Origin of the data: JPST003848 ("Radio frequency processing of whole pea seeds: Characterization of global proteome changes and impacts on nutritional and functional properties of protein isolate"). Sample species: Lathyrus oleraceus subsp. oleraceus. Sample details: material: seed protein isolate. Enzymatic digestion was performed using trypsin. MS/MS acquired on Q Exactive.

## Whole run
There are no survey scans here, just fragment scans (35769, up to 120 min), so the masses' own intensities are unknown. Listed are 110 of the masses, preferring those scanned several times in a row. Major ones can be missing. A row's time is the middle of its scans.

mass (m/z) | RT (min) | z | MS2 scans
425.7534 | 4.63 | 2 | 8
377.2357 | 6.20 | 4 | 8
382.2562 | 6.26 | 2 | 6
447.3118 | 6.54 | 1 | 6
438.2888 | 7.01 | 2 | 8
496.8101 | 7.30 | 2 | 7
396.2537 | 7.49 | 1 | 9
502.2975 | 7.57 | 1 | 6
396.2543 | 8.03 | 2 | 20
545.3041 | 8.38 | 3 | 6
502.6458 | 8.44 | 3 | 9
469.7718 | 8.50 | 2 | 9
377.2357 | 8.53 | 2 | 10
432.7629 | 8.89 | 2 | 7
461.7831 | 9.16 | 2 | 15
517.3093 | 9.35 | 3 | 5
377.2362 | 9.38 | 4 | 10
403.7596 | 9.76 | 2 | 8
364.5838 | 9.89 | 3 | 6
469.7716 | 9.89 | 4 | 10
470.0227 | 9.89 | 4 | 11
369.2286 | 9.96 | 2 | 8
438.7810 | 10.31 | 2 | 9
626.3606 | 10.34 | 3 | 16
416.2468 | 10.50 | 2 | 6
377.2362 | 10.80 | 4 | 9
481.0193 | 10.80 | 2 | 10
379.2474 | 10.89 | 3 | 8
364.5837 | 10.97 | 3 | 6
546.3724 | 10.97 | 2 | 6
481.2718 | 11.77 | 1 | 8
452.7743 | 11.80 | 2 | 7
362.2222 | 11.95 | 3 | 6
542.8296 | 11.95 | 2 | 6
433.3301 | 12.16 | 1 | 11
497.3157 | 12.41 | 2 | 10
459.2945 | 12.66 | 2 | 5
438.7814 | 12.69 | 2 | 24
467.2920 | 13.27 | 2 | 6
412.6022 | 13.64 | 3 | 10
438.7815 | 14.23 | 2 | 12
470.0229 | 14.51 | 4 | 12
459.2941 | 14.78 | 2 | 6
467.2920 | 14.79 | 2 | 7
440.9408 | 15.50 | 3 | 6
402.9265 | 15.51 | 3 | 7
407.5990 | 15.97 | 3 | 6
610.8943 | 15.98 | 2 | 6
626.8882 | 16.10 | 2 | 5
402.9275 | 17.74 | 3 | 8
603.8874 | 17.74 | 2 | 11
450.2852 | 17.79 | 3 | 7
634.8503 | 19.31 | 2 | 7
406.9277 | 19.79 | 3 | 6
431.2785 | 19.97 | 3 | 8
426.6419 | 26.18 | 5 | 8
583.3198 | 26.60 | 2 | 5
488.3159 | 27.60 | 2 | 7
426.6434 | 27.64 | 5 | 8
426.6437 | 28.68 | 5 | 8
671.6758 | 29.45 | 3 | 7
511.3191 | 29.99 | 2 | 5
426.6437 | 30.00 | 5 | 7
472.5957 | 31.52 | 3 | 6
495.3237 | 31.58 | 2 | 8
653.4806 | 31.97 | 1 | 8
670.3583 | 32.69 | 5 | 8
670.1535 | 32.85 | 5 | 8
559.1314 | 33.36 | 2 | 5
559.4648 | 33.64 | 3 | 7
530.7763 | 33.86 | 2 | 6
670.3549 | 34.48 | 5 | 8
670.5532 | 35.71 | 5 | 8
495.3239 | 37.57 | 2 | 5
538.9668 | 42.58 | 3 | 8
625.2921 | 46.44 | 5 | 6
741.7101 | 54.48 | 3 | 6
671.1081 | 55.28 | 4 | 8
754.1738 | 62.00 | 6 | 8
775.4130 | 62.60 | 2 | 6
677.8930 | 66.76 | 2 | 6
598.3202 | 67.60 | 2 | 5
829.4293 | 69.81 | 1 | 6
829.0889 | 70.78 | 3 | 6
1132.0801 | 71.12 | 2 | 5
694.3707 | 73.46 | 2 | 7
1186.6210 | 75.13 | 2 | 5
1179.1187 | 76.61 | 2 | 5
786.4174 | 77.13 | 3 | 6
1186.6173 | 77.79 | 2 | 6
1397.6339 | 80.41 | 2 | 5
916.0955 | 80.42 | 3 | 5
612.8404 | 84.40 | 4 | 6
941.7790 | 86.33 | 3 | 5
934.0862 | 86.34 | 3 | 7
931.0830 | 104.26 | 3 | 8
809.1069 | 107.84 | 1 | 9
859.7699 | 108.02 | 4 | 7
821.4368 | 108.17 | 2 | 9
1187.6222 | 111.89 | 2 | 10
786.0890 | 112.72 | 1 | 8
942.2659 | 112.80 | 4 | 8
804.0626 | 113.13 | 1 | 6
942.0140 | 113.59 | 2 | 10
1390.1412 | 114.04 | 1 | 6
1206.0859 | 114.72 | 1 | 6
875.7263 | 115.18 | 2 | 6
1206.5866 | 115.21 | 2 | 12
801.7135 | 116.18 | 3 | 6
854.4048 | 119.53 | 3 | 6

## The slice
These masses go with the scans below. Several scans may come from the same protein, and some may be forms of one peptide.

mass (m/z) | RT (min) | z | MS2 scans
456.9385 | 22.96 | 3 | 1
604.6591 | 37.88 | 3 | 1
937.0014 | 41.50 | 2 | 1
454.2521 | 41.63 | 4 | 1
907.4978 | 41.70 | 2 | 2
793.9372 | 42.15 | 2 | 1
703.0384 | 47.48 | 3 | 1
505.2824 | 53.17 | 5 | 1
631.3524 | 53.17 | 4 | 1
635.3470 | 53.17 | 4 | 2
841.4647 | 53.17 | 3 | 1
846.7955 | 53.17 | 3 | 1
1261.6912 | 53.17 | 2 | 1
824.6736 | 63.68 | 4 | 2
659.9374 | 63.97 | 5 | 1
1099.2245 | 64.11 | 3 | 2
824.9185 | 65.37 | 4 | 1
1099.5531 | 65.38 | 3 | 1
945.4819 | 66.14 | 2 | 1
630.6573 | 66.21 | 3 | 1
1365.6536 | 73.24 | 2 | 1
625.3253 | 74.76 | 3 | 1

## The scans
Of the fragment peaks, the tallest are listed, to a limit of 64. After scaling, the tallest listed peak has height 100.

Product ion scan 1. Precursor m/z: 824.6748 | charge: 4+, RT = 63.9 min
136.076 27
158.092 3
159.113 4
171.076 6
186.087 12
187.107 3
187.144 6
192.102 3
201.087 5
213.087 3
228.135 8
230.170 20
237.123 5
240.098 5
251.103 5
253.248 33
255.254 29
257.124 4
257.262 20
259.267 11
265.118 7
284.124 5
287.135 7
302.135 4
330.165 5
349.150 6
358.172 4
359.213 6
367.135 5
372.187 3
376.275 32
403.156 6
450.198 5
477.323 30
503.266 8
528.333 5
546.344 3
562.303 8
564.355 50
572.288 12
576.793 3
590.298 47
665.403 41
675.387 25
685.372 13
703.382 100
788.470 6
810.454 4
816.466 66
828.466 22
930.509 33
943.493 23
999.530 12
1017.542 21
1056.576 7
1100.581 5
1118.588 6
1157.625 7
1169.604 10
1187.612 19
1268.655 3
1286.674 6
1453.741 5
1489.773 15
Peptide: [TMT6plex]-EGSSIINSTSVNAYTGQAETLDYTSTK[TMT6plex] [99%]
From: NADPH-dependent aldehyde reductase 1 (KIW84_040221, A0A9D4X4R2)
Interpreted peaks:
m/z 136.076: Y immonium
m/z 158.092: int(NA-CO)
m/z 159.113: int(SV-CO)
m/z 186.087: int(NA)
m/z 187.107: int(SV)
m/z 201.087: int(AE)
m/z 228.135: int(IN)
m/z 230.170: cleaved tag
m/z 237.123: int(YT-CO)
m/z 257.124: int(GQA)
m/z 265.118: int(YT)
m/z 284.124: int(AET-H2O)
m/z 287.135: int(TGQ)
m/z 302.135: int(AET)
m/z 330.165: int(TLD)
m/z 349.150: int(NAY)
m/z 358.172: int(TGQA)
m/z 359.213: b1
m/z 372.187: int(SVNA)
m/z 376.275: y1
m/z 450.198: int(NAYT)
m/z 477.323: y2
m/z 503.266: b3
m/z 546.344: y3-H2O
m/z 562.303: a4
m/z 564.355: y3
m/z 572.288: b4-H2O
m/z 590.298: b4
m/z 665.403: y4
m/z 675.387: a5
m/z 685.372: b5-H2O
m/z 703.382: b5
m/z 788.470: a6
m/z 810.454: y5-H2O
m/z 816.466: b6
m/z 828.466: y5
m/z 930.509: b7
m/z 943.493: y6
m/z 999.530: b8-H2O
m/z 1017.542: b8
m/z 1056.576: y7
m/z 1100.581: b9-H2O
m/z 1118.588: b9
m/z 1157.625: y8
m/z 1187.612: b10-H2O
m/z 1268.655: y9-H2O
m/z 1286.674: y9
m/z 1489.773: b13

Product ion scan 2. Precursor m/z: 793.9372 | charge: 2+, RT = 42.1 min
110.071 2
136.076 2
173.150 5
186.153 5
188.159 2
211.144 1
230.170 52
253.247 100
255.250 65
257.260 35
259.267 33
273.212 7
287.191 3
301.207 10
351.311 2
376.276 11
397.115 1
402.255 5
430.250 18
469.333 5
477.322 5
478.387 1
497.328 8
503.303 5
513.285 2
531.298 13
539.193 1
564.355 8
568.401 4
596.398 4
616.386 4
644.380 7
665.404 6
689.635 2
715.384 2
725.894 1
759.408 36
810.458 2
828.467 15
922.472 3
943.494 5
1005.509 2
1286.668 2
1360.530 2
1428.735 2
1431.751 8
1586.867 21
Compared with scan 1, the neutral mass is about 1708.81 Da lighter. Shared peaks include that scan's y1, y2, y3, y4, y5, y6 and y9.
Peptide: [TMT6plex]-AETLDYTSTK[TMT6plex] [99%]
From: NADPH-dependent aldehyde reductase 1 (KIW84_040221, A0A9D4X4R2)
Interpreted peaks:
m/z 136.076: Y immonium
m/z 230.170: cleaved tag
m/z 273.212: a1
m/z 301.207: b1
m/z 376.276: y1
m/z 402.255: a2
m/z 430.250: b2
m/z 477.322: y2
m/z 503.303: a3
m/z 513.285: b3-H2O
m/z 531.298: b3
m/z 564.355: y3
m/z 616.386: a4
m/z 644.380: b4
m/z 665.404: y4
m/z 759.408: b5
m/z 810.458: y5-H2O
m/z 828.467: y5
m/z 922.472: b6
m/z 943.494: y6
m/z 1005.509: b7-H2O
m/z 1286.668: y9
m/z 1586.867: precursor

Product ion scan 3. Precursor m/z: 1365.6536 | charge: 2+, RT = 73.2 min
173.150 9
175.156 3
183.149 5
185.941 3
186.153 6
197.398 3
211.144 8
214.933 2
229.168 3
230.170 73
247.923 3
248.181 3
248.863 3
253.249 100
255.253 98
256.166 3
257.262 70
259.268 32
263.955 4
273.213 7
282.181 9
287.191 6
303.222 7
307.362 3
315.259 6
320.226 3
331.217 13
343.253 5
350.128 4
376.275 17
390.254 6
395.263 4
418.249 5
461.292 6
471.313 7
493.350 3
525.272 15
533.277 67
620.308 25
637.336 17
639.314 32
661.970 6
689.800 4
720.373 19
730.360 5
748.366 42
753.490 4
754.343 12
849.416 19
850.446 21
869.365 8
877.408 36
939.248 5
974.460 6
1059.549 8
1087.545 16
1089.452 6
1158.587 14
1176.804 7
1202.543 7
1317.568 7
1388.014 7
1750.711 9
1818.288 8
Peptide: [+229.1629]-TSDSQEPLAIAADIGYDDNC[+45.9877]K[+229.1629] [90%]
From: NADPH-dependent aldehyde reductase 1 (KIW84_040221, A0A9D4X4R2)
Interpreted peaks:
m/z 230.170: cleaved tag
m/z 256.166: int(AIA)
m/z 282.181: int(PLA)
m/z 303.222: a1
m/z 331.217: b1
m/z 376.275: y1
m/z 390.254: a2
m/z 395.263: int(PLAI)
m/z 418.249: b2
m/z 525.272: y2
m/z 533.277: b3
m/z 620.308: b4
m/z 639.314: y3
m/z 720.373: a5
m/z 730.360: b5-H2O
m/z 748.366: b5
m/z 754.343: y4
m/z 849.416: a6
m/z 869.365: y5
m/z 877.408: b6
m/z 974.460: b7
m/z 1059.549: a8
m/z 1087.545: b8
m/z 1089.452: y7
m/z 1158.587: b9
m/z 1202.543: y8
m/z 1317.568: y9

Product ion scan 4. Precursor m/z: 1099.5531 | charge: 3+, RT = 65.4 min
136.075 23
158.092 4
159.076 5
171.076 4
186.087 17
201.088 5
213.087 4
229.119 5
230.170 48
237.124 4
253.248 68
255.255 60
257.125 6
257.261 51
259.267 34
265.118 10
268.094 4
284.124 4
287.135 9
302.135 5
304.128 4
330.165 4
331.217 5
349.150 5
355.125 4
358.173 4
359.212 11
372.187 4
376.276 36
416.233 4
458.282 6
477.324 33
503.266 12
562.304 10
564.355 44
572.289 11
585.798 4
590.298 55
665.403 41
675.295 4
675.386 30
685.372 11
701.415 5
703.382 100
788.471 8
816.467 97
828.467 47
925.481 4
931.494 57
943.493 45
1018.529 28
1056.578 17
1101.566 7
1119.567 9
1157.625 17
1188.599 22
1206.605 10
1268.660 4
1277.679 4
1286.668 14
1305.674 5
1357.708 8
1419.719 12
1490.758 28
Compared with scan 1, the neutral mass is about 0.97 Da heavier. Shared peaks include that scan's y2, y3, y4, y5, y6, y7, y8 and y9. Moved by the same mass: scan 1's b7 to 931.494, b8 to 1018.529, b9 to 1119.567, b13 to 1490.758.
Peptide: [TMT6plex]-EGSSIIN[Deamidated]STSVNAYTGQAETLDYTSTK[TMT6plex] [99%]
From: NADPH-dependent aldehyde reductase 1 (KIW84_040221, A0A9D4X4R2)
Interpreted peaks:
m/z 136.075: Y immonium
m/z 158.092: int(NA-CO)
m/z 159.076: int(TG)
m/z 186.087: int(NA)
m/z 201.088: int(AE)
m/z 229.119: int(IN[Deamidated])
m/z 230.170: cleaved tag
m/z 237.124: int(YT-CO)
m/z 257.125: int(GQA)
m/z 265.118: int(YT)
m/z 284.124: int(AET-H2O)
m/z 287.135: int(TGQ)
m/z 302.135: int(AET)
m/z 330.165: int(TLD)
m/z 331.217: a1
m/z 349.150: int(NAY)
m/z 358.173: int(TGQA)
m/z 359.212: b1
m/z 372.187: int(SVNA)
m/z 376.276: y1
m/z 416.233: b2
m/z 477.324: y2
m/z 503.266: b3
m/z 562.304: a4
m/z 564.355: y3
m/z 572.289: b4-H2O
m/z 590.298: b4
m/z 665.403: y4
m/z 675.386: a5
m/z 685.372: b5-H2O
m/z 703.382: b5
m/z 788.471: a6
m/z 816.467: b6
m/z 828.467: y5
m/z 925.481: y6-H2O
m/z 931.494: b7
m/z 943.493: y6
m/z 1018.529: b8
m/z 1056.578: y7
m/z 1101.566: b9-H2O
m/z 1119.567: b9
m/z 1157.625: y8
m/z 1188.599: b10-H2O
m/z 1206.605: b10
m/z 1268.660: y9-H2O
m/z 1277.679: a11
m/z 1286.668: y9
m/z 1305.674: b11
m/z 1357.708: y10
m/z 1419.719: b12
m/z 1490.758: b13

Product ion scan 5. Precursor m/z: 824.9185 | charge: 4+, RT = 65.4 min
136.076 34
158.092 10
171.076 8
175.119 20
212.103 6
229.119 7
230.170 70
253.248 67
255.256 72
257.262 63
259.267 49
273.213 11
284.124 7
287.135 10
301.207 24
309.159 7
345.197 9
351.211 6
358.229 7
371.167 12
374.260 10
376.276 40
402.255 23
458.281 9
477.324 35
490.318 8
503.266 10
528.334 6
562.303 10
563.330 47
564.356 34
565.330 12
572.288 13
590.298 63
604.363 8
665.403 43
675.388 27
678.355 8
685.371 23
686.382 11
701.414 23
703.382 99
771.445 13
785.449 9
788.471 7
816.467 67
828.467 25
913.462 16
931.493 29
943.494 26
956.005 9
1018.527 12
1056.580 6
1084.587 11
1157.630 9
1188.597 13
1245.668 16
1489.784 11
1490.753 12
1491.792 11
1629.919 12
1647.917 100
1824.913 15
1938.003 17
Same neutral mass as scan 4, in a different charge state and at about the same time. Shared peaks include scan 4's y1, y2, y3, y4, y5, y6, y7 and y8.
Peptide: [TMT6plex]-EGSSIIN[Deamidated]STSVNAYTGQAETLDYTSTK[TMT6plex] [99%]
From: NADPH-dependent aldehyde reductase 1 (KIW84_040221, A0A9D4X4R2)
Interpreted peaks:
m/z 136.076: Y immonium
m/z 230.170: cleaved tag
m/z 287.135: int(TGQ)
m/z 376.276: y1
m/z 477.324: y2
m/z 503.266: b3
m/z 562.303: a4
m/z 564.356: y3
m/z 572.288: b4-H2O
m/z 590.298: b4
m/z 665.403: y4
m/z 675.388: a5
m/z 685.371: b5-H2O
m/z 703.382: b5
m/z 788.471: a6
m/z 816.467: b6
m/z 828.467: y5
m/z 931.493: b7
m/z 943.494: y6
m/z 1018.527: b8
m/z 1056.580: y7
m/z 1157.630: y8
m/z 1188.597: b10-H2O
m/z 1490.753: b13

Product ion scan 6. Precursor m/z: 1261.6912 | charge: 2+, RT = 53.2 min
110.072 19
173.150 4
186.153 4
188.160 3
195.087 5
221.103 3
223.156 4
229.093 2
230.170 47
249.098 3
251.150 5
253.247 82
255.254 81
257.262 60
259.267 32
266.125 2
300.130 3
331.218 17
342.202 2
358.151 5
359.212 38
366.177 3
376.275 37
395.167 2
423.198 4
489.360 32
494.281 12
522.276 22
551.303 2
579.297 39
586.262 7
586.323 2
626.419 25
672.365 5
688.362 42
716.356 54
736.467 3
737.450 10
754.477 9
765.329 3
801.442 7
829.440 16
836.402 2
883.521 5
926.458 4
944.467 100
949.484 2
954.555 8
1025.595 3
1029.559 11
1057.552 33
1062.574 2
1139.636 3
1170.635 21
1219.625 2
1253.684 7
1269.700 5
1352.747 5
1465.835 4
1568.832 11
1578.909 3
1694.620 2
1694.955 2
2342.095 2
Peptide: [TMT6plex]-EYGHIDILVNNAAEQHLK[TMT6plex] [99%]
From: NADPH-dependent aldehyde reductase 1 (KIW84_040221, A0A9D4X4R2)
Interpreted peaks:
m/z 110.072: H immonium
m/z 195.087: int(GH)
m/z 223.156: int(HI-CO)
m/z 229.093: int(NN)
m/z 230.170: cleaved tag
m/z 251.150: int(HI)
m/z 266.125: int(QH)
m/z 300.130: int(NNA)
m/z 331.218: a1
m/z 342.202: int(IDI)
m/z 358.151: int(YGH)
m/z 359.212: b1
m/z 366.177: int(HID)
m/z 376.275: y1
m/z 395.167: int(EQH)
m/z 423.198: int(GHID)
m/z 489.360: y2
m/z 494.281: a2
m/z 522.276: b2
m/z 551.303: a3
m/z 579.297: b3
m/z 626.419: y3
m/z 688.362: a4
m/z 716.356: b4
m/z 736.467: y4-H2O
m/z 737.450: y4-NH3
m/z 754.477: y4
m/z 801.442: a5
m/z 829.440: b5
m/z 883.521: y5
m/z 926.458: b6-H2O
m/z 944.467: b6
m/z 954.555: y6
m/z 1025.595: y7
m/z 1029.559: a7
m/z 1057.552: b7
m/z 1139.636: y8
m/z 1170.635: b8
m/z 1253.684: y9
m/z 1269.700: b9
m/z 1352.747: y10
m/z 1465.835: y11
m/z 1568.832: b12
m/z 1578.909: y12

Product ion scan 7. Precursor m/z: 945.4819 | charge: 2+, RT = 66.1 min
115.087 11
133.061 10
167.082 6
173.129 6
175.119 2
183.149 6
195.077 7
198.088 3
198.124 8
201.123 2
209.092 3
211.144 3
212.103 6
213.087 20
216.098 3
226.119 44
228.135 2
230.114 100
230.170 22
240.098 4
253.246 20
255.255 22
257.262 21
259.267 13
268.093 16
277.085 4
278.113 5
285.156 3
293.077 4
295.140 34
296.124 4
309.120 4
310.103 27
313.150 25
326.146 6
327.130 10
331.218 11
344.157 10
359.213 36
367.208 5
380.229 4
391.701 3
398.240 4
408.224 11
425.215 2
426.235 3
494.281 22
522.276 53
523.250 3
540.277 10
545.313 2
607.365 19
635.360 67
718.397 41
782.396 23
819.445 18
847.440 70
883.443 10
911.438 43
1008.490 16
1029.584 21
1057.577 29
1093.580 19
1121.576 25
Peptide: [TMT6plex]-EYLM[Oxidation]EPLPQSINPN [99%]
From: NADPH-dependent aldehyde reductase 1 (KIW84_040221, A0A9D4X4R2)
Interpreted peaks:
m/z 133.061: y1
m/z 173.129: int(SI-CO)
m/z 183.149: int(PL-CO)
m/z 198.088: int(QS-H2O)
m/z 198.124: int(PQ-CO)
m/z 201.123: int(SI)
m/z 211.144: int(PL)
m/z 212.103: y2-H2O
m/z 213.087: y2-NH3
m/z 216.098: int(QS)
m/z 226.119: int(PQ)
m/z 228.135: int(IN)
m/z 230.114: y2
m/z 230.170: cleaved tag
m/z 277.085: int(M[Oxidation]E)
m/z 295.140: int(PQS-H2O)
m/z 313.150: int(PQS)
m/z 326.146: y3-H2O
m/z 327.130: y3-NH3
m/z 331.218: a1
m/z 344.157: y3
m/z 359.213: b1
m/z 426.235: int(LPQS)
m/z 494.281: a2
m/z 522.276: b2
m/z 540.277: int(PQSIN)
m/z 607.365: a3
m/z 635.360: b3
m/z 718.397: b4-CH4SO
m/z 782.396: b4
m/z 847.440: b5-CH4SO
m/z 883.443: a5
m/z 911.438: b5
m/z 1008.490: b6
m/z 1057.577: b7-CH4SO
m/z 1093.580: a7
m/z 1121.576: b7

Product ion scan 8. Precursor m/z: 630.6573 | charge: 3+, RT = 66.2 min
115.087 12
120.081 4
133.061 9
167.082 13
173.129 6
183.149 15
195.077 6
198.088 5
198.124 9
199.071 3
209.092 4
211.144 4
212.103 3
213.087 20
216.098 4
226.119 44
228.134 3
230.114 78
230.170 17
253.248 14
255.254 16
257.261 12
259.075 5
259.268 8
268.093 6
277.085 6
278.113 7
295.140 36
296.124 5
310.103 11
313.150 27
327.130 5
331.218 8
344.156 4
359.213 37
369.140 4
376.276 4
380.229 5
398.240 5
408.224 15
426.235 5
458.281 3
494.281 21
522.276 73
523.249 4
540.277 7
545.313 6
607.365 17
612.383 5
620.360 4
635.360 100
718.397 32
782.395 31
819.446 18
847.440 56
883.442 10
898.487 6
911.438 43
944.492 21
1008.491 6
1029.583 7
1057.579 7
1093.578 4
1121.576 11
The same neutral mass as scan 7, at another charge and at about the same time. The peaks in common include scan 7's b3, b4, b5, b6, b7, y1, y2 and y3.
Peptide: [TMT6plex]-EYLM[Oxidation]EPLPQSINPN [99%]
From: NADPH-dependent aldehyde reductase 1 (KIW84_040221, A0A9D4X4R2)
Interpreted peaks:
m/z 133.061: y1
m/z 183.149: int(PL-CO)
m/z 198.088: int(QS-H2O)
m/z 198.124: int(PQ-CO)
m/z 211.144: int(PL)
m/z 212.103: y2-H2O
m/z 213.087: y2-NH3
m/z 216.098: int(QS)
m/z 226.119: int(PQ)
m/z 228.134: int(IN)
m/z 230.114: y2
m/z 230.170: cleaved tag
m/z 259.075: int(M[Oxidation]E-H2O)
m/z 277.085: int(M[Oxidation]E)
m/z 295.140: int(PQS-H2O)
m/z 313.150: int(PQS)
m/z 327.130: y3-NH3
m/z 331.218: a1
m/z 344.156: y3
m/z 359.213: b1
m/z 426.235: int(LPQS)
m/z 494.281: a2
m/z 522.276: b2
m/z 540.277: int(PQSIN)
m/z 607.365: a3
m/z 635.360: b3
m/z 718.397: b4-CH4SO
m/z 782.395: b4
m/z 847.440: b5-CH4SO
m/z 883.442: a5
m/z 911.438: b5
m/z 944.492: b6-CH4SO
m/z 1008.491: b6
m/z 1057.579: b7-CH4SO
m/z 1093.578: a7
m/z 1121.576: b7

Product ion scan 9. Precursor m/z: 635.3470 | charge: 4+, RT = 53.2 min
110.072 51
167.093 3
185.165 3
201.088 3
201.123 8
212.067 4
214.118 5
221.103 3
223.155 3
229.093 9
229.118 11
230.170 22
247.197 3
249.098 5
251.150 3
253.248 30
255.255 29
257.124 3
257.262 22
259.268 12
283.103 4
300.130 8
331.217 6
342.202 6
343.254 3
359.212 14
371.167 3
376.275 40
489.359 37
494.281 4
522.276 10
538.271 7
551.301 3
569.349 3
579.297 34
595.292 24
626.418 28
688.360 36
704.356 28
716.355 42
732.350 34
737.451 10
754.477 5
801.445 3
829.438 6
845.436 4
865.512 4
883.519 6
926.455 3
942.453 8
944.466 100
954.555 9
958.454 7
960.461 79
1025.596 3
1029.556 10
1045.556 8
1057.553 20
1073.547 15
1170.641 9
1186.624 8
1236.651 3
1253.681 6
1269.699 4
Against scan 6, the neutral mass is about 15.99 Da heavier. Shared peaks include that scan's y1, y2, y3, y4, y5, y6, y7 and y9. Shifted by that mass: that scan's b4 to 732.350, b5 to 845.436, b6 to 960.461, b7 to 1073.547, b8 to 1186.624.
Peptide: [TMT6plex]-EYGH[Oxidation]IDILVNNAAEQHLK[TMT6plex] [60%] or something else [40%]
From: NADPH-dependent aldehyde reductase 1 (KIW84_040221, A0A9D4X4R2), if the peptide is right
Interpreted peaks:
m/z 110.072: H immonium
m/z 201.088: int(AE)
m/z 201.123: int(ID-CO)
m/z 214.118: int(VN)
m/z 223.155: int(HL-CO)
m/z 229.093: int(NN)
m/z 229.118: int(ID)
m/z 230.170: cleaved tag
m/z 251.150: int(HL)
m/z 257.124: int(NAA)
m/z 300.130: int(NNA)
m/z 331.217: a1
m/z 342.202: int(IDI)
m/z 359.212: b1
m/z 371.167: int(NNAA)
m/z 376.275: y1
m/z 489.359: y2
m/z 494.281: a2
m/z 522.276: b2
m/z 551.301: a3
m/z 579.297: b3
m/z 626.418: y3
m/z 704.356: a4
m/z 732.350: b4
m/z 737.451: y4-NH3
m/z 754.477: y4
m/z 845.436: b5
m/z 865.512: y5-H2O
m/z 883.519: y5
m/z 942.453: b6-H2O
m/z 954.555: y6
m/z 960.461: b6
m/z 1025.596: y7
m/z 1045.556: a7
m/z 1073.547: b7
m/z 1186.624: b8
m/z 1236.651: y9-NH3
m/z 1253.681: y9

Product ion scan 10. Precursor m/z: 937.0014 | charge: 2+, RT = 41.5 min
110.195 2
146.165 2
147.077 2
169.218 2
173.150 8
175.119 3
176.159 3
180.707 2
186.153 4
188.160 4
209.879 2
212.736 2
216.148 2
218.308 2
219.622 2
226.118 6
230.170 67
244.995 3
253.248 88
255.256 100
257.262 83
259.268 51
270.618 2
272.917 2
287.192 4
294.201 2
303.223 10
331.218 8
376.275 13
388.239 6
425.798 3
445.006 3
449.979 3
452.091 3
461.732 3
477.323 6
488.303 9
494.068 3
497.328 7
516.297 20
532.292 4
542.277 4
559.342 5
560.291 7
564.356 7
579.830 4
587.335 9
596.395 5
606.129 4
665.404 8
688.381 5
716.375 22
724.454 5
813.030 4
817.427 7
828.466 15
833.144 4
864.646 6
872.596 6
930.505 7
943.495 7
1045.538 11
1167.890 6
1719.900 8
Compared with scan 2, the neutral mass is about 286.13 Da heavier. Shared peaks include scan 2's y1, y2, y3, y4, y5 and y6. Shifted by that mass: scan 2's b1 to 587.335 (b4 here), b2 to 716.375 (b5 here), b3 to 817.427 (b6 here), b4 to 930.505 (b7 here), b5 to 1045.538 (b8 here).
Peptide: [TMT6plex]-TGQAETLDYTSTK[TMT6plex] [99%]
From: NADPH-dependent aldehyde reductase 1 (KIW84_040221, A0A9D4X4R2)
Interpreted peaks:
m/z 230.170: cleaved tag
m/z 303.223: a1
m/z 331.218: b1
m/z 376.275: y1
m/z 388.239: b2
m/z 477.323: y2
m/z 488.303: a3
m/z 516.297: b3
m/z 559.342: a4
m/z 564.356: y3
m/z 587.335: b4
m/z 665.404: y4
m/z 688.381: a5
m/z 716.375: b5
m/z 817.427: b6
m/z 828.466: y5
m/z 930.505: b7
m/z 943.495: y6
m/z 1045.538: b8

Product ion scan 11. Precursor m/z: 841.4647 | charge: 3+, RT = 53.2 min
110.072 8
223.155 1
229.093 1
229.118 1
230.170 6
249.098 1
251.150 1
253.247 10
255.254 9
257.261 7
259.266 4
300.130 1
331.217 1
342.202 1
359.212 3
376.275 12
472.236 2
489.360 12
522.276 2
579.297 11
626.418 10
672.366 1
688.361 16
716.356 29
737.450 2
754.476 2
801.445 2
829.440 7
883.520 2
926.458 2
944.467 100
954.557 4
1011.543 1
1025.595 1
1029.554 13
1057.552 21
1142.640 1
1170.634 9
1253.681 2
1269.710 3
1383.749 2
The same neutral mass as scan 6, in a different charge state and at about the same time. Shared peaks include that scan's y1, y2, y3, y4, y5, y6, y7 and y9.
Peptide: [TMT6plex]-EYGHIDILVNNAAEQHLK[TMT6plex] [99%]
From: NADPH-dependent aldehyde reductase 1 (KIW84_040221, A0A9D4X4R2)
Interpreted peaks:
m/z 110.072: H immonium
m/z 223.155: int(HI-CO)
m/z 229.093: int(NN)
m/z 229.118: int(ID)
m/z 230.170: cleaved tag
m/z 251.150: int(HI)
m/z 300.130: int(NNA)
m/z 331.217: a1
m/z 342.202: int(IDI)
m/z 359.212: b1
m/z 376.275: y1
m/z 489.360: y2
m/z 522.276: b2
m/z 579.297: b3
m/z 626.418: y3
m/z 688.361: a4
m/z 716.356: b4
m/z 737.450: y4-NH3
m/z 754.476: y4
m/z 801.445: a5
m/z 829.440: b5
m/z 883.520: y5
m/z 926.458: b6-H2O
m/z 944.467: b6
m/z 954.557: y6
m/z 1025.595: y7
m/z 1029.554: a7
m/z 1057.552: b7
m/z 1142.640: a8
m/z 1170.634: b8
m/z 1253.681: y9
m/z 1269.710: b9
m/z 1383.749: b10

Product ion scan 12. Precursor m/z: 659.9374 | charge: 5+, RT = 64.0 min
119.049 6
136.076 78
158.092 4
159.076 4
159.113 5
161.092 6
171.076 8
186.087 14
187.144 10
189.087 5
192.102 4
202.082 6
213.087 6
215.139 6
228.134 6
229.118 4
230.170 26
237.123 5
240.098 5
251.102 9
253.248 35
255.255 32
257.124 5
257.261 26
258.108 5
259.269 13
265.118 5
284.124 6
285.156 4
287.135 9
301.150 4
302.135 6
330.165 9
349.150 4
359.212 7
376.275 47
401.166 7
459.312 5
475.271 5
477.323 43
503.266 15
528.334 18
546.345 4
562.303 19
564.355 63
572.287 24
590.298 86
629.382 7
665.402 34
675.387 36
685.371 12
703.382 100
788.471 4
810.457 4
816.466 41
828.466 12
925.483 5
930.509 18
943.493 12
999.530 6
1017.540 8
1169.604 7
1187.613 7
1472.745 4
Same neutral mass as scan 1, in a different charge state and at about the same time. Recurring here: scan 1's b7, b8, y1, y2, y3, y4, y5 and y6.
Peptide: [TMT6plex]-EGSSIINSTSVNAYTGQAETLDYTSTK[TMT6plex] [99%]
From: NADPH-dependent aldehyde reductase 1 (KIW84_040221, A0A9D4X4R2)
Interpreted peaks:
m/z 136.076: Y immonium
m/z 158.092: int(NA-CO)
m/z 159.076: int(TG)
m/z 161.092: int(ST-CO)
m/z 171.076: int(ST-H2O)
m/z 186.087: int(NA)
m/z 187.144: int(TL-CO)
m/z 189.087: int(ST)
m/z 202.082: int(NS)
m/z 215.139: int(TL)
m/z 228.134: int(IN)
m/z 229.118: int(LD)
m/z 230.170: cleaved tag
m/z 237.123: int(YT-CO)
m/z 257.124: int(GQA)
m/z 265.118: int(YT)
m/z 284.124: int(AET-H2O)
m/z 285.156: int(VNA)
m/z 287.135: int(TGQ)
m/z 301.150: int(SVN)
m/z 302.135: int(AET)
m/z 330.165: int(TLD)
m/z 349.150: int(NAY)
m/z 359.212: b1
m/z 376.275: y1
m/z 459.312: y2-H2O
m/z 475.271: a3
m/z 477.323: y2
m/z 503.266: b3
m/z 546.345: y3-H2O
m/z 562.303: a4
m/z 564.355: y3
m/z 572.287: b4-H2O
m/z 590.298: b4
m/z 665.402: y4
m/z 675.387: a5
m/z 685.371: b5-H2O
m/z 703.382: b5
m/z 788.471: a6
m/z 810.457: y5-H2O
m/z 816.466: b6
m/z 828.466: y5
m/z 925.483: y6-H2O
m/z 930.509: b7
m/z 943.493: y6
m/z 999.530: b8-H2O
m/z 1017.540: b8
m/z 1187.613: b10-H2O
m/z 1472.745: b13-NH3

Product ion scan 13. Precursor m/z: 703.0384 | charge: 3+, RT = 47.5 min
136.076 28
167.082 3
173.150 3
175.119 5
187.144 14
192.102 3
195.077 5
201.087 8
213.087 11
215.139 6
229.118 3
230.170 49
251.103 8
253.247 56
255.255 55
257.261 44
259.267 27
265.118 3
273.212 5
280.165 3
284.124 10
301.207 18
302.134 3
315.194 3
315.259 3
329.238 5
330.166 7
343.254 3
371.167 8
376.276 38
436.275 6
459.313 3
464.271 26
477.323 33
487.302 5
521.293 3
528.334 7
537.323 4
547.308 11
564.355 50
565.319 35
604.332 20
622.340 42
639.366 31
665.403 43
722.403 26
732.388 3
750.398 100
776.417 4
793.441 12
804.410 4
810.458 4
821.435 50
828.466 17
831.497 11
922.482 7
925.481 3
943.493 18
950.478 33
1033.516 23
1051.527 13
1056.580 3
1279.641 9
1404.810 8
Against scan 10, this peptide measures about 234.11 Da heavier. Recurring here: that scan's y1, y2, y3, y4, y5 and y6. Moved by the same mass: scan 10's b1 to 565.319 (b3 here), b2 to 622.340 (b4 here), b3 to 750.398 (b5 here), b4 to 821.435 (b6 here), b5 to 950.478 (b7 here).
Peptide: [TMT6plex]-AYTGQAETLDYTSTK[TMT6plex] [99%]
From: NADPH-dependent aldehyde reductase 1 (KIW84_040221, A0A9D4X4R2)
Interpreted peaks:
m/z 136.076: Y immonium
m/z 187.144: int(TL-CO)
m/z 201.087: int(AE)
m/z 215.139: int(TL)
m/z 229.118: int(LD)
m/z 230.170: cleaved tag
m/z 265.118: int(YT)
m/z 273.212: a1
m/z 284.124: int(AET-H2O)
m/z 301.207: b1
m/z 302.134: int(AET)
m/z 330.166: int(TLD)
m/z 376.276: y1
m/z 436.275: a2
m/z 459.313: y2-H2O
m/z 464.271: b2
m/z 477.323: y2
m/z 537.323: a3
m/z 547.308: b3-H2O
m/z 564.355: y3
m/z 565.319: b3
m/z 604.332: b4-H2O
m/z 622.340: b4
m/z 665.403: y4
m/z 722.403: a5
m/z 732.388: b5-H2O
m/z 750.398: b5
m/z 793.441: a6
m/z 804.410: b6-NH3
m/z 810.458: y5-H2O
m/z 821.435: b6
m/z 828.466: y5
m/z 922.482: a7
m/z 925.481: y6-H2O
m/z 943.493: y6
m/z 950.478: b7
m/z 1033.516: b8-H2O
m/z 1051.527: b8
m/z 1056.580: y7
m/z 1279.641: b10

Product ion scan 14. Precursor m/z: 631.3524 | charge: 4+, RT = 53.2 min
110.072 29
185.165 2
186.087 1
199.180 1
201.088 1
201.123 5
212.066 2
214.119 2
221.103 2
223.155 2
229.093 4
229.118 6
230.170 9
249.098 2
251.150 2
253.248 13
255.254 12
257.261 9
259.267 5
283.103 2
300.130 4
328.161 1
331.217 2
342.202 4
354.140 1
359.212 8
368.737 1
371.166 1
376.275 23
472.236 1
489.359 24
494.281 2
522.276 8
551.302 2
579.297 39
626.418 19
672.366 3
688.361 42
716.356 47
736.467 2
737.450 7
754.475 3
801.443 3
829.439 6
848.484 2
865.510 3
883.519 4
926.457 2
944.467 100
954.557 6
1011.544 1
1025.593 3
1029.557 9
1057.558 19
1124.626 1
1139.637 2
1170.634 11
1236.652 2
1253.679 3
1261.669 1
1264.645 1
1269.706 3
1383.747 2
The same neutral mass as scan 11, in a different charge state and at about the same time. Shared peaks include that scan's y1, y2, y3, y4, y5, y6, y7 and y9.
Peptide: [TMT6plex]-EYGHIDILVNNAAEQHLK[TMT6plex] [99%]
From: NADPH-dependent aldehyde reductase 1 (KIW84_040221, A0A9D4X4R2)
Interpreted peaks:
m/z 110.072: H immonium
m/z 186.087: int(NA)
m/z 201.088: int(AE)
m/z 201.123: int(ID-CO)
m/z 214.119: int(VN)
m/z 223.155: int(HI-CO)
m/z 229.093: int(NN)
m/z 229.118: int(ID)
m/z 230.170: cleaved tag
m/z 251.150: int(HI)
m/z 300.130: int(NNA)
m/z 328.161: int(VNN)
m/z 331.217: a1
m/z 342.202: int(IDI)
m/z 359.212: b1
m/z 371.166: int(NNAA)
m/z 376.275: y1
m/z 489.359: y2
m/z 494.281: a2
m/z 522.276: b2
m/z 551.302: a3
m/z 579.297: b3
m/z 626.418: y3
m/z 688.361: a4
m/z 716.356: b4
m/z 736.467: y4-H2O
m/z 737.450: y4-NH3
m/z 754.475: y4
m/z 801.443: a5
m/z 829.439: b5
m/z 865.510: y5-H2O
m/z 883.519: y5
m/z 926.457: b6-H2O
m/z 944.467: b6
m/z 954.557: y6
m/z 1025.593: y7
m/z 1029.557: a7
m/z 1057.558: b7
m/z 1139.637: y8
m/z 1170.634: b8
m/z 1236.652: y9-NH3
m/z 1253.679: y9
m/z 1269.706: b9
m/z 1383.747: b10

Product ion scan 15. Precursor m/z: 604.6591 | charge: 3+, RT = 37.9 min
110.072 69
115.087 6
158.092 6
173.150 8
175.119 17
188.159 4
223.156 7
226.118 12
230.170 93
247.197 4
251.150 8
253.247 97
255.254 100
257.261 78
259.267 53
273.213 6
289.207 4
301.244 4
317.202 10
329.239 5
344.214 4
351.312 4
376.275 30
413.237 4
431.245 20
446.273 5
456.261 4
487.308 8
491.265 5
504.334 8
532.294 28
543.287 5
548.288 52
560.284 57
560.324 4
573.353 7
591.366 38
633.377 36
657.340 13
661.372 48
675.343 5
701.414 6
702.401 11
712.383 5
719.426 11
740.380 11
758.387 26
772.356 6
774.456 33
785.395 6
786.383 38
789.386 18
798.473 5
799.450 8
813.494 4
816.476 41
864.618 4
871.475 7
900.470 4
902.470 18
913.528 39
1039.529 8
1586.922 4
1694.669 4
Peptide: unidentified

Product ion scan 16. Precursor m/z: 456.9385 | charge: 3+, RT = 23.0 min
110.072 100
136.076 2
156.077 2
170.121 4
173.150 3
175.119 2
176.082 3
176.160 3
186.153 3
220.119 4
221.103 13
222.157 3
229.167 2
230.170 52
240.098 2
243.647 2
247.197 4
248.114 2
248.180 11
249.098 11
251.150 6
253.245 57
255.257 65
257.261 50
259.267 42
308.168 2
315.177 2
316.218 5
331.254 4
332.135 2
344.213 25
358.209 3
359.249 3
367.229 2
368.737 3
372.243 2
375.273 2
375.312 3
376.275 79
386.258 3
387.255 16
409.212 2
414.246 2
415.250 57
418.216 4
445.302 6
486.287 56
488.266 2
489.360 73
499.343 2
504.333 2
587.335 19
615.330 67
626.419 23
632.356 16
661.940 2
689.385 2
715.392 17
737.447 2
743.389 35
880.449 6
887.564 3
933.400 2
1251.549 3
Relative to scan 6, the neutral mass is about 1153.57 Da lighter. Shared peaks include that scan's y1, y2 and y3. Moved by the same mass: scan 6's b12 to 415.250 (b2 here).
Peptide: [TMT6plex]-NAAEQHLK[TMT6plex] [99%]
From: NADPH-dependent aldehyde reductase 1 (KIW84_040221, A0A9D4X4R2)
Interpreted peaks:
m/z 110.072: H immonium
m/z 230.170: cleaved tag
m/z 251.150: int(HL)
m/z 316.218: a1
m/z 344.213: b1
m/z 359.249: y1-NH3
m/z 376.275: y1
m/z 387.255: a2
m/z 415.250: b2
m/z 486.287: b3
m/z 488.266: b7-H2O²⁺
m/z 489.360: y2
m/z 587.335: a4
m/z 615.330: b4
m/z 626.419: y3
m/z 715.392: a5
m/z 737.447: y4-NH3
m/z 743.389: b5
m/z 880.449: b6

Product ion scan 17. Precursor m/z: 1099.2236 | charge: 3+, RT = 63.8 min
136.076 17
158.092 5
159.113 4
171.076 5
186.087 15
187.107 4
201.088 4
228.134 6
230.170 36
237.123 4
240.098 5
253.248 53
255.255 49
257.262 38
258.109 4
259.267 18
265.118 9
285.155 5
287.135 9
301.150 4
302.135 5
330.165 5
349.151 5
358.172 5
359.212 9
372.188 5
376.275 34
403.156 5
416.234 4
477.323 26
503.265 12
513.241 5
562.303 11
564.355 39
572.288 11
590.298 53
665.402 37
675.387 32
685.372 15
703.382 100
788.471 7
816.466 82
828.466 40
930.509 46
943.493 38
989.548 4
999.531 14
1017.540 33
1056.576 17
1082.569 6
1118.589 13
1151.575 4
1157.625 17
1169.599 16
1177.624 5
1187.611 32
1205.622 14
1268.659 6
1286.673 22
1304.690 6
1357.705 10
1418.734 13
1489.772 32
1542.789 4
Same neutral mass as scan 12, in a different charge state and at about the same time. Shared peaks include that scan's b7, b8, y1, y2, y3, y4, y5 and y6.
Peptide: [TMT6plex]-EGSSIINSTSVNAYTGQAETLDYTSTK[TMT6plex] [99%]
From: NADPH-dependent aldehyde reductase 1 (KIW84_040221, A0A9D4X4R2)
Interpreted peaks:
m/z 136.076: Y immonium
m/z 158.092: int(NA-CO)
m/z 159.113: int(SV-CO)
m/z 186.087: int(NA)
m/z 187.107: int(SV)
m/z 201.088: int(AE)
m/z 228.134: int(IN)
m/z 230.170: cleaved tag
m/z 237.123: int(YT-CO)
m/z 265.118: int(YT)
m/z 285.155: int(VNA)
m/z 287.135: int(TGQ)
m/z 301.150: int(SVN)
m/z 302.135: int(AET)
m/z 330.165: int(TLD)
m/z 349.151: int(NAY)
m/z 358.172: int(TGQA)
m/z 359.212: b1
m/z 372.188: int(SVNA)
m/z 376.275: y1
m/z 416.234: b2
m/z 477.323: y2
m/z 503.265: b3
m/z 562.303: a4
m/z 564.355: y3
m/z 572.288: b4-H2O
m/z 590.298: b4
m/z 665.402: y4
m/z 675.387: a5
m/z 685.372: b5-H2O
m/z 703.382: b5
m/z 788.471: a6
m/z 816.466: b6
m/z 828.466: y5
m/z 930.509: b7
m/z 943.493: y6
m/z 989.548: a8
m/z 999.531: b8-H2O
m/z 1017.540: b8
m/z 1056.576: y7
m/z 1118.589: b9
m/z 1157.625: y8
m/z 1177.624: a10
m/z 1187.611: b10-H2O
m/z 1205.622: b10
m/z 1268.659: y9-H2O
m/z 1286.673: y9
m/z 1304.690: b11
m/z 1357.705: y10
m/z 1418.734: b12
m/z 1489.772: b13
m/z 1542.789: y12

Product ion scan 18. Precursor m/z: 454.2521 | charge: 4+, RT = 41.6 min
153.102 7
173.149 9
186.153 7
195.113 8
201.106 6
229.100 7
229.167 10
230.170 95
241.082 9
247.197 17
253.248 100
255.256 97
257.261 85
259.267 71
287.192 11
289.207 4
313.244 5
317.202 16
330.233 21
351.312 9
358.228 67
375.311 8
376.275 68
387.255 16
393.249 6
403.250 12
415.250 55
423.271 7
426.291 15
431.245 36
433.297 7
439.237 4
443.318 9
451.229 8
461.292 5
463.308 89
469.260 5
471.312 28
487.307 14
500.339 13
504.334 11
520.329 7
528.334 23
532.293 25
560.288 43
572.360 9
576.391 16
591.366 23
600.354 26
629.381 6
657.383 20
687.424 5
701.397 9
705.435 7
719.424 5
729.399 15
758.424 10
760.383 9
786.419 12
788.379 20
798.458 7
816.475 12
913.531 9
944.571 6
Peptide: [TMT6plex]-SNEPMLPPQSQK[TMT6plex] [99%]
From: NADPH-dependent aldehyde reductase 1 (KIW84_040221, A0A9D4X4R2)
Interpreted peaks:
m/z 230.170: cleaved tag
m/z 289.207: a1
m/z 317.202: b1
m/z 376.275: y1
m/z 403.250: a2
m/z 431.245: b2
m/z 439.237: int(PMLP)
m/z 487.307: y2-NH3
m/z 504.334: y2
m/z 532.293: a3
m/z 560.288: b3
m/z 591.366: y3
m/z 719.424: y4
m/z 760.383: a5
m/z 788.379: b5
m/z 816.475: y5
m/z 913.531: y6
Likely interfering peptide: [TMT6plex]-GQIEELSK[TMT6plex] (3+), giving b2 415.250, y2 463.308, b3 528.334, y3 576.391, y4 705.435, b5 786.419

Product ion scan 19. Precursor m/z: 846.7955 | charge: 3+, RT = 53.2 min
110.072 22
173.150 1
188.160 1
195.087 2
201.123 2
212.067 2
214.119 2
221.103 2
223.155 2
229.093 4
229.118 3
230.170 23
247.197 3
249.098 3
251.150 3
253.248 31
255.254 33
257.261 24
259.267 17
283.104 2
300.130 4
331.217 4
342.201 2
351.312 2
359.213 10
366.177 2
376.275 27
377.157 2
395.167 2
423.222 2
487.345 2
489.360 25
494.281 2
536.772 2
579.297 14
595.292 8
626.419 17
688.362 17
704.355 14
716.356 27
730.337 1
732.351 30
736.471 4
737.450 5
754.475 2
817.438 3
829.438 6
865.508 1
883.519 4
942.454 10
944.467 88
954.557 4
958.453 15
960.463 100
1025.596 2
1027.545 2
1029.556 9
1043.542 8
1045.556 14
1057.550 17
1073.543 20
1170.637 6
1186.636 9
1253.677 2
Against scan 14, the neutral mass is about 15.98 Da heavier. Recurring here: that scan's y1, y2, y3, y4, y5, y6, y7 and y9. Moved by the same mass: scan 14's b4 to 732.351, b6 to 960.463, b7 to 1073.543, b8 to 1186.636.
Peptide: [TMT6plex]-EYGH[Oxidation]IDILVNNAAEQHLK[TMT6plex] [60%] or something else [40%]
From: NADPH-dependent aldehyde reductase 1 (KIW84_040221, A0A9D4X4R2), if the peptide is right
Interpreted peaks:
m/z 110.072: H immonium
m/z 201.123: int(ID-CO)
m/z 214.119: int(VN)
m/z 223.155: int(HL-CO)
m/z 229.093: int(NN)
m/z 229.118: int(ID)
m/z 230.170: cleaved tag
m/z 251.150: int(HL)
m/z 300.130: int(NNA)
m/z 331.217: a1
m/z 342.201: int(IDI)
m/z 359.213: b1
m/z 376.275: y1
m/z 377.157: int(EQH-H2O)
m/z 395.167: int(EQH)
m/z 423.222: b5²⁺
m/z 489.360: y2
m/z 494.281: a2
m/z 579.297: b3
m/z 626.419: y3
m/z 704.355: a4
m/z 732.351: b4
m/z 736.471: y4-H2O
m/z 737.450: y4-NH3
m/z 754.475: y4
m/z 865.508: y5-H2O
m/z 883.519: y5
m/z 942.454: b6-H2O
m/z 954.557: y6
m/z 960.463: b6
m/z 1025.596: y7
m/z 1045.556: a7
m/z 1073.543: b7
m/z 1186.636: b8
m/z 1253.677: y9

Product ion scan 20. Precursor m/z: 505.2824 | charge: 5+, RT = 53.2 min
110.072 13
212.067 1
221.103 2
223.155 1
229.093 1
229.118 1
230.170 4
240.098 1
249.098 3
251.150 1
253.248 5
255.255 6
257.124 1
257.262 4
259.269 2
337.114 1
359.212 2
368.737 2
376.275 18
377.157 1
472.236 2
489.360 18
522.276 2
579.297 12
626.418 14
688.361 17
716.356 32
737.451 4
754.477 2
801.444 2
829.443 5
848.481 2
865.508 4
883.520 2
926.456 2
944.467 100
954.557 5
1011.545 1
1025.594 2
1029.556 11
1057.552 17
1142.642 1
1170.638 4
Same neutral mass as scan 11, in a different charge state and at about the same time. Recurring here: that scan's b8, y1, y2, y3, y4, y5, y6 and y7.
Peptide: [TMT6plex]-EYGHIDILVNNAAEQHLK[TMT6plex] [99%]
From: NADPH-dependent aldehyde reductase 1 (KIW84_040221, A0A9D4X4R2)
Interpreted peaks:
m/z 110.072: H immonium
m/z 223.155: int(HI-CO)
m/z 229.093: int(NN)
m/z 229.118: int(ID)
m/z 230.170: cleaved tag
m/z 251.150: int(HI)
m/z 257.124: int(NAA)
m/z 359.212: b1
m/z 376.275: y1
m/z 489.360: y2
m/z 522.276: b2
m/z 579.297: b3
m/z 626.418: y3
m/z 688.361: a4
m/z 716.356: b4
m/z 737.451: y4-NH3
m/z 754.477: y4
m/z 801.444: a5
m/z 829.443: b5
m/z 865.508: y5-H2O
m/z 883.520: y5
m/z 926.456: b6-H2O
m/z 944.467: b6
m/z 954.557: y6
m/z 1025.594: y7
m/z 1029.556: a7
m/z 1057.552: b7
m/z 1142.642: a8
m/z 1170.638: b8

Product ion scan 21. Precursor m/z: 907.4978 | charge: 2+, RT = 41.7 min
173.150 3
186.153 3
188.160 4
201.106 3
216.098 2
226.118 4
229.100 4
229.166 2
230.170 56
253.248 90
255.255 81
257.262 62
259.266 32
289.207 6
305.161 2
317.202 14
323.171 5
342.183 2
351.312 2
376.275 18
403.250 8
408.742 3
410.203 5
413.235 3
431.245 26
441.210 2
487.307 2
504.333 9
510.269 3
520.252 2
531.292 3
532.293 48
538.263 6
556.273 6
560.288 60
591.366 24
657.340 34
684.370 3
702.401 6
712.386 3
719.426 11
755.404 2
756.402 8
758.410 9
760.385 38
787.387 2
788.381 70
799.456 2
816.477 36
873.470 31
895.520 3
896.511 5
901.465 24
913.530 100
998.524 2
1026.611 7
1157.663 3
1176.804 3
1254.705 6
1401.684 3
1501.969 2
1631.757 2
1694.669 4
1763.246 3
The same neutral mass as scan 18, at another charge and at about the same time. Recurring here: that scan's b3, b5, y1, y2, y3, y4, y5 and y6.
Peptide: [TMT6plex]-SNEPMLPPQSQK[TMT6plex] [99%]
From: NADPH-dependent aldehyde reductase 1 (KIW84_040221, A0A9D4X4R2)
Interpreted peaks:
m/z 201.106: int(PM-CO)
m/z 216.098: int(QS)
m/z 226.118: int(PQ)
m/z 229.100: int(PM)
m/z 230.170: cleaved tag
m/z 289.207: a1
m/z 317.202: b1
m/z 323.171: int(PPQ)
m/z 342.183: int(PML)
m/z 376.275: y1
m/z 403.250: a2
m/z 410.203: int(PPQS)
m/z 413.235: b2-H2O
m/z 431.245: b2
m/z 441.210: int(PQSQ)
m/z 487.307: y2-NH3
m/z 504.333: y2
m/z 532.293: a3
m/z 538.263: int(PPQSQ)
m/z 560.288: b3
m/z 591.366: y3
m/z 657.340: b4
m/z 702.401: y4-NH3
m/z 719.426: y4
m/z 760.385: a5
m/z 788.381: b5
m/z 799.456: y5-NH3
m/z 816.477: y5
m/z 873.470: a6
m/z 895.520: y6-H2O
m/z 896.511: y6-NH3
m/z 901.465: b6
m/z 913.530: y6
m/z 998.524: b7
m/z 1026.611: y7
m/z 1157.663: y8
m/z 1254.705: y9

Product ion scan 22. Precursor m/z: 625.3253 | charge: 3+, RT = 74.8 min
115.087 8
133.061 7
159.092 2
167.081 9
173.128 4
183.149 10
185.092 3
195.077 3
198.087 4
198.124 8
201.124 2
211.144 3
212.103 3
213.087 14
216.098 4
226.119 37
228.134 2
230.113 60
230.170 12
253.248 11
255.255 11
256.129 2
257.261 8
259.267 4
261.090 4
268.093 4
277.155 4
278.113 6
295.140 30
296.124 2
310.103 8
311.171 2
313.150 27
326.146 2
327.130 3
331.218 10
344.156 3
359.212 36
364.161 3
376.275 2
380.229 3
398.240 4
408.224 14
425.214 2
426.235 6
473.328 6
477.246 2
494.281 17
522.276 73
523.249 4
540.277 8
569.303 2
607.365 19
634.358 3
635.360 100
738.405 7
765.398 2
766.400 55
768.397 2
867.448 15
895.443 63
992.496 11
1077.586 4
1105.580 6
Relative to scan 7, the neutral mass is about 16.00 Da lighter. The peaks in common include scan 7's b1, b2, b3, y1, y2 and y3. Moved by the same mass: that scan's b4 to 766.400, b5 to 895.443, b6 to 992.496, b7 to 1105.580.
Peptide: [TMT6plex]-EYLMEPLPQSINPN [99%]
From: NADPH-dependent aldehyde reductase 1 (KIW84_040221, A0A9D4X4R2)
Interpreted peaks:
m/z 133.061: y1
m/z 173.128: int(SI-CO)
m/z 183.149: int(PL-CO)
m/z 198.087: int(QS-H2O)
m/z 198.124: int(PQ-CO)
m/z 201.124: int(SI)
m/z 211.144: int(PL)
m/z 212.103: y2-H2O
m/z 213.087: y2-NH3
m/z 216.098: int(QS)
m/z 226.119: int(PQ)
m/z 228.134: int(IN)
m/z 230.113: y2
m/z 230.170: cleaved tag
m/z 261.090: int(ME)
m/z 277.155: int(YL)
m/z 295.140: int(PQS-H2O)
m/z 313.150: int(PQS)
m/z 326.146: y3-H2O
m/z 327.130: y3-NH3
m/z 331.218: a1
m/z 344.156: y3
m/z 359.212: b1
m/z 426.235: int(LPQS)
m/z 494.281: a2
m/z 522.276: b2
m/z 540.277: int(PQSIN)
m/z 607.365: a3
m/z 635.360: b3
m/z 738.405: a4
m/z 766.400: b4
m/z 867.448: a5
m/z 895.443: b5
m/z 992.496: b6
m/z 1077.586: a7
m/z 1105.580: b7

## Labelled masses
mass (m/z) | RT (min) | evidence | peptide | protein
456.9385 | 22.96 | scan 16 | [TMT6plex]-NAAEQHLK[TMT6plex] | NADPH-dependent aldehyde reductase 1 (A0A9D4X4R2)
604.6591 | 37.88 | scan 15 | unknown | -
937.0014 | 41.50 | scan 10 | [TMT6plex]-TGQAETLDYTSTK[TMT6plex] | NADPH-dependent aldehyde reductase 1 (A0A9D4X4R2)
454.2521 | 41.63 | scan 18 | [TMT6plex]-SNEPMLPPQSQK[TMT6plex] | NADPH-dependent aldehyde reductase 1 (A0A9D4X4R2)
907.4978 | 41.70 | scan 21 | [TMT6plex]-SNEPMLPPQSQK[TMT6plex] | NADPH-dependent aldehyde reductase 1 (A0A9D4X4R2)
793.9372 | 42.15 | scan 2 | [TMT6plex]-AETLDYTSTK[TMT6plex] | NADPH-dependent aldehyde reductase 1 (A0A9D4X4R2)
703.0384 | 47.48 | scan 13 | [TMT6plex]-AYTGQAETLDYTSTK[TMT6plex] | NADPH-dependent aldehyde reductase 1 (A0A9D4X4R2)
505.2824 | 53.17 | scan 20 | [TMT6plex]-EYGHIDILVNNAAEQHLK[TMT6plex] | NADPH-dependent aldehyde reductase 1 (A0A9D4X4R2)
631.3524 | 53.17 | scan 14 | [TMT6plex]-EYGHIDILVNNAAEQHLK[TMT6plex] | NADPH-dependent aldehyde reductase 1 (A0A9D4X4R2)
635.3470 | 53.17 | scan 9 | [TMT6plex]-EYGH[Oxidation]IDILVNNAAEQHLK[TMT6plex] (uncertain) | NADPH-dependent aldehyde reductase 1 (A0A9D4X4R2), if the peptide is right
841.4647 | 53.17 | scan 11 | [TMT6plex]-EYGHIDILVNNAAEQHLK[TMT6plex] | NADPH-dependent aldehyde reductase 1 (A0A9D4X4R2)
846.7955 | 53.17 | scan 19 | [TMT6plex]-EYGH[Oxidation]IDILVNNAAEQHLK[TMT6plex] (uncertain) | NADPH-dependent aldehyde reductase 1 (A0A9D4X4R2), if the peptide is right
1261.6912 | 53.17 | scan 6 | [TMT6plex]-EYGHIDILVNNAAEQHLK[TMT6plex] | NADPH-dependent aldehyde reductase 1 (A0A9D4X4R2)
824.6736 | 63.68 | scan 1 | [TMT6plex]-EGSSIINSTSVNAYTGQAETLDYTSTK[TMT6plex] | NADPH-dependent aldehyde reductase 1 (A0A9D4X4R2)
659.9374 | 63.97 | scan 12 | [TMT6plex]-EGSSIINSTSVNAYTGQAETLDYTSTK[TMT6plex] | NADPH-dependent aldehyde reductase 1 (A0A9D4X4R2)
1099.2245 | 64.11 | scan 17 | [TMT6plex]-EGSSIINSTSVNAYTGQAETLDYTSTK[TMT6plex] | NADPH-dependent aldehyde reductase 1 (A0A9D4X4R2)
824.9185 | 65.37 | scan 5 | [TMT6plex]-EGSSIIN[Deamidated]STSVNAYTGQAETLDYTSTK[TMT6plex] | NADPH-dependent aldehyde reductase 1 (A0A9D4X4R2)
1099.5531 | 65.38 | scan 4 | [TMT6plex]-EGSSIIN[Deamidated]STSVNAYTGQAETLDYTSTK[TMT6plex] | NADPH-dependent aldehyde reductase 1 (A0A9D4X4R2)
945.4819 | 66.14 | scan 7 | [TMT6plex]-EYLM[Oxidation]EPLPQSINPN | NADPH-dependent aldehyde reductase 1 (A0A9D4X4R2)
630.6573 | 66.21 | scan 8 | [TMT6plex]-EYLM[Oxidation]EPLPQSINPN | NADPH-dependent aldehyde reductase 1 (A0A9D4X4R2)
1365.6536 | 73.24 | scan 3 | [+229.1629]-TSDSQEPLAIAADIGYDDNC[+45.9877]K[+229.1629] | NADPH-dependent aldehyde reductase 1 (A0A9D4X4R2)
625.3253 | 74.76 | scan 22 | [TMT6plex]-EYLMEPLPQSINPN | NADPH-dependent aldehyde reductase 1 (A0A9D4X4R2)

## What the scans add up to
- Scans 1, 2, 3, 4, 5, 6, 7, 8, 10, 11, 12, 13, 14, 16, 17, 18, 20, 21 and 22: 9 peptides of NADPH-dependent aldehyde reductase 1 (KIW84_040221, A0A9D4X4R2). These scans cover residues 3-14, 20-33, 94-114, 123-140 and 175-201 of its 293 residues. Scans 9 and 19 may belong here too.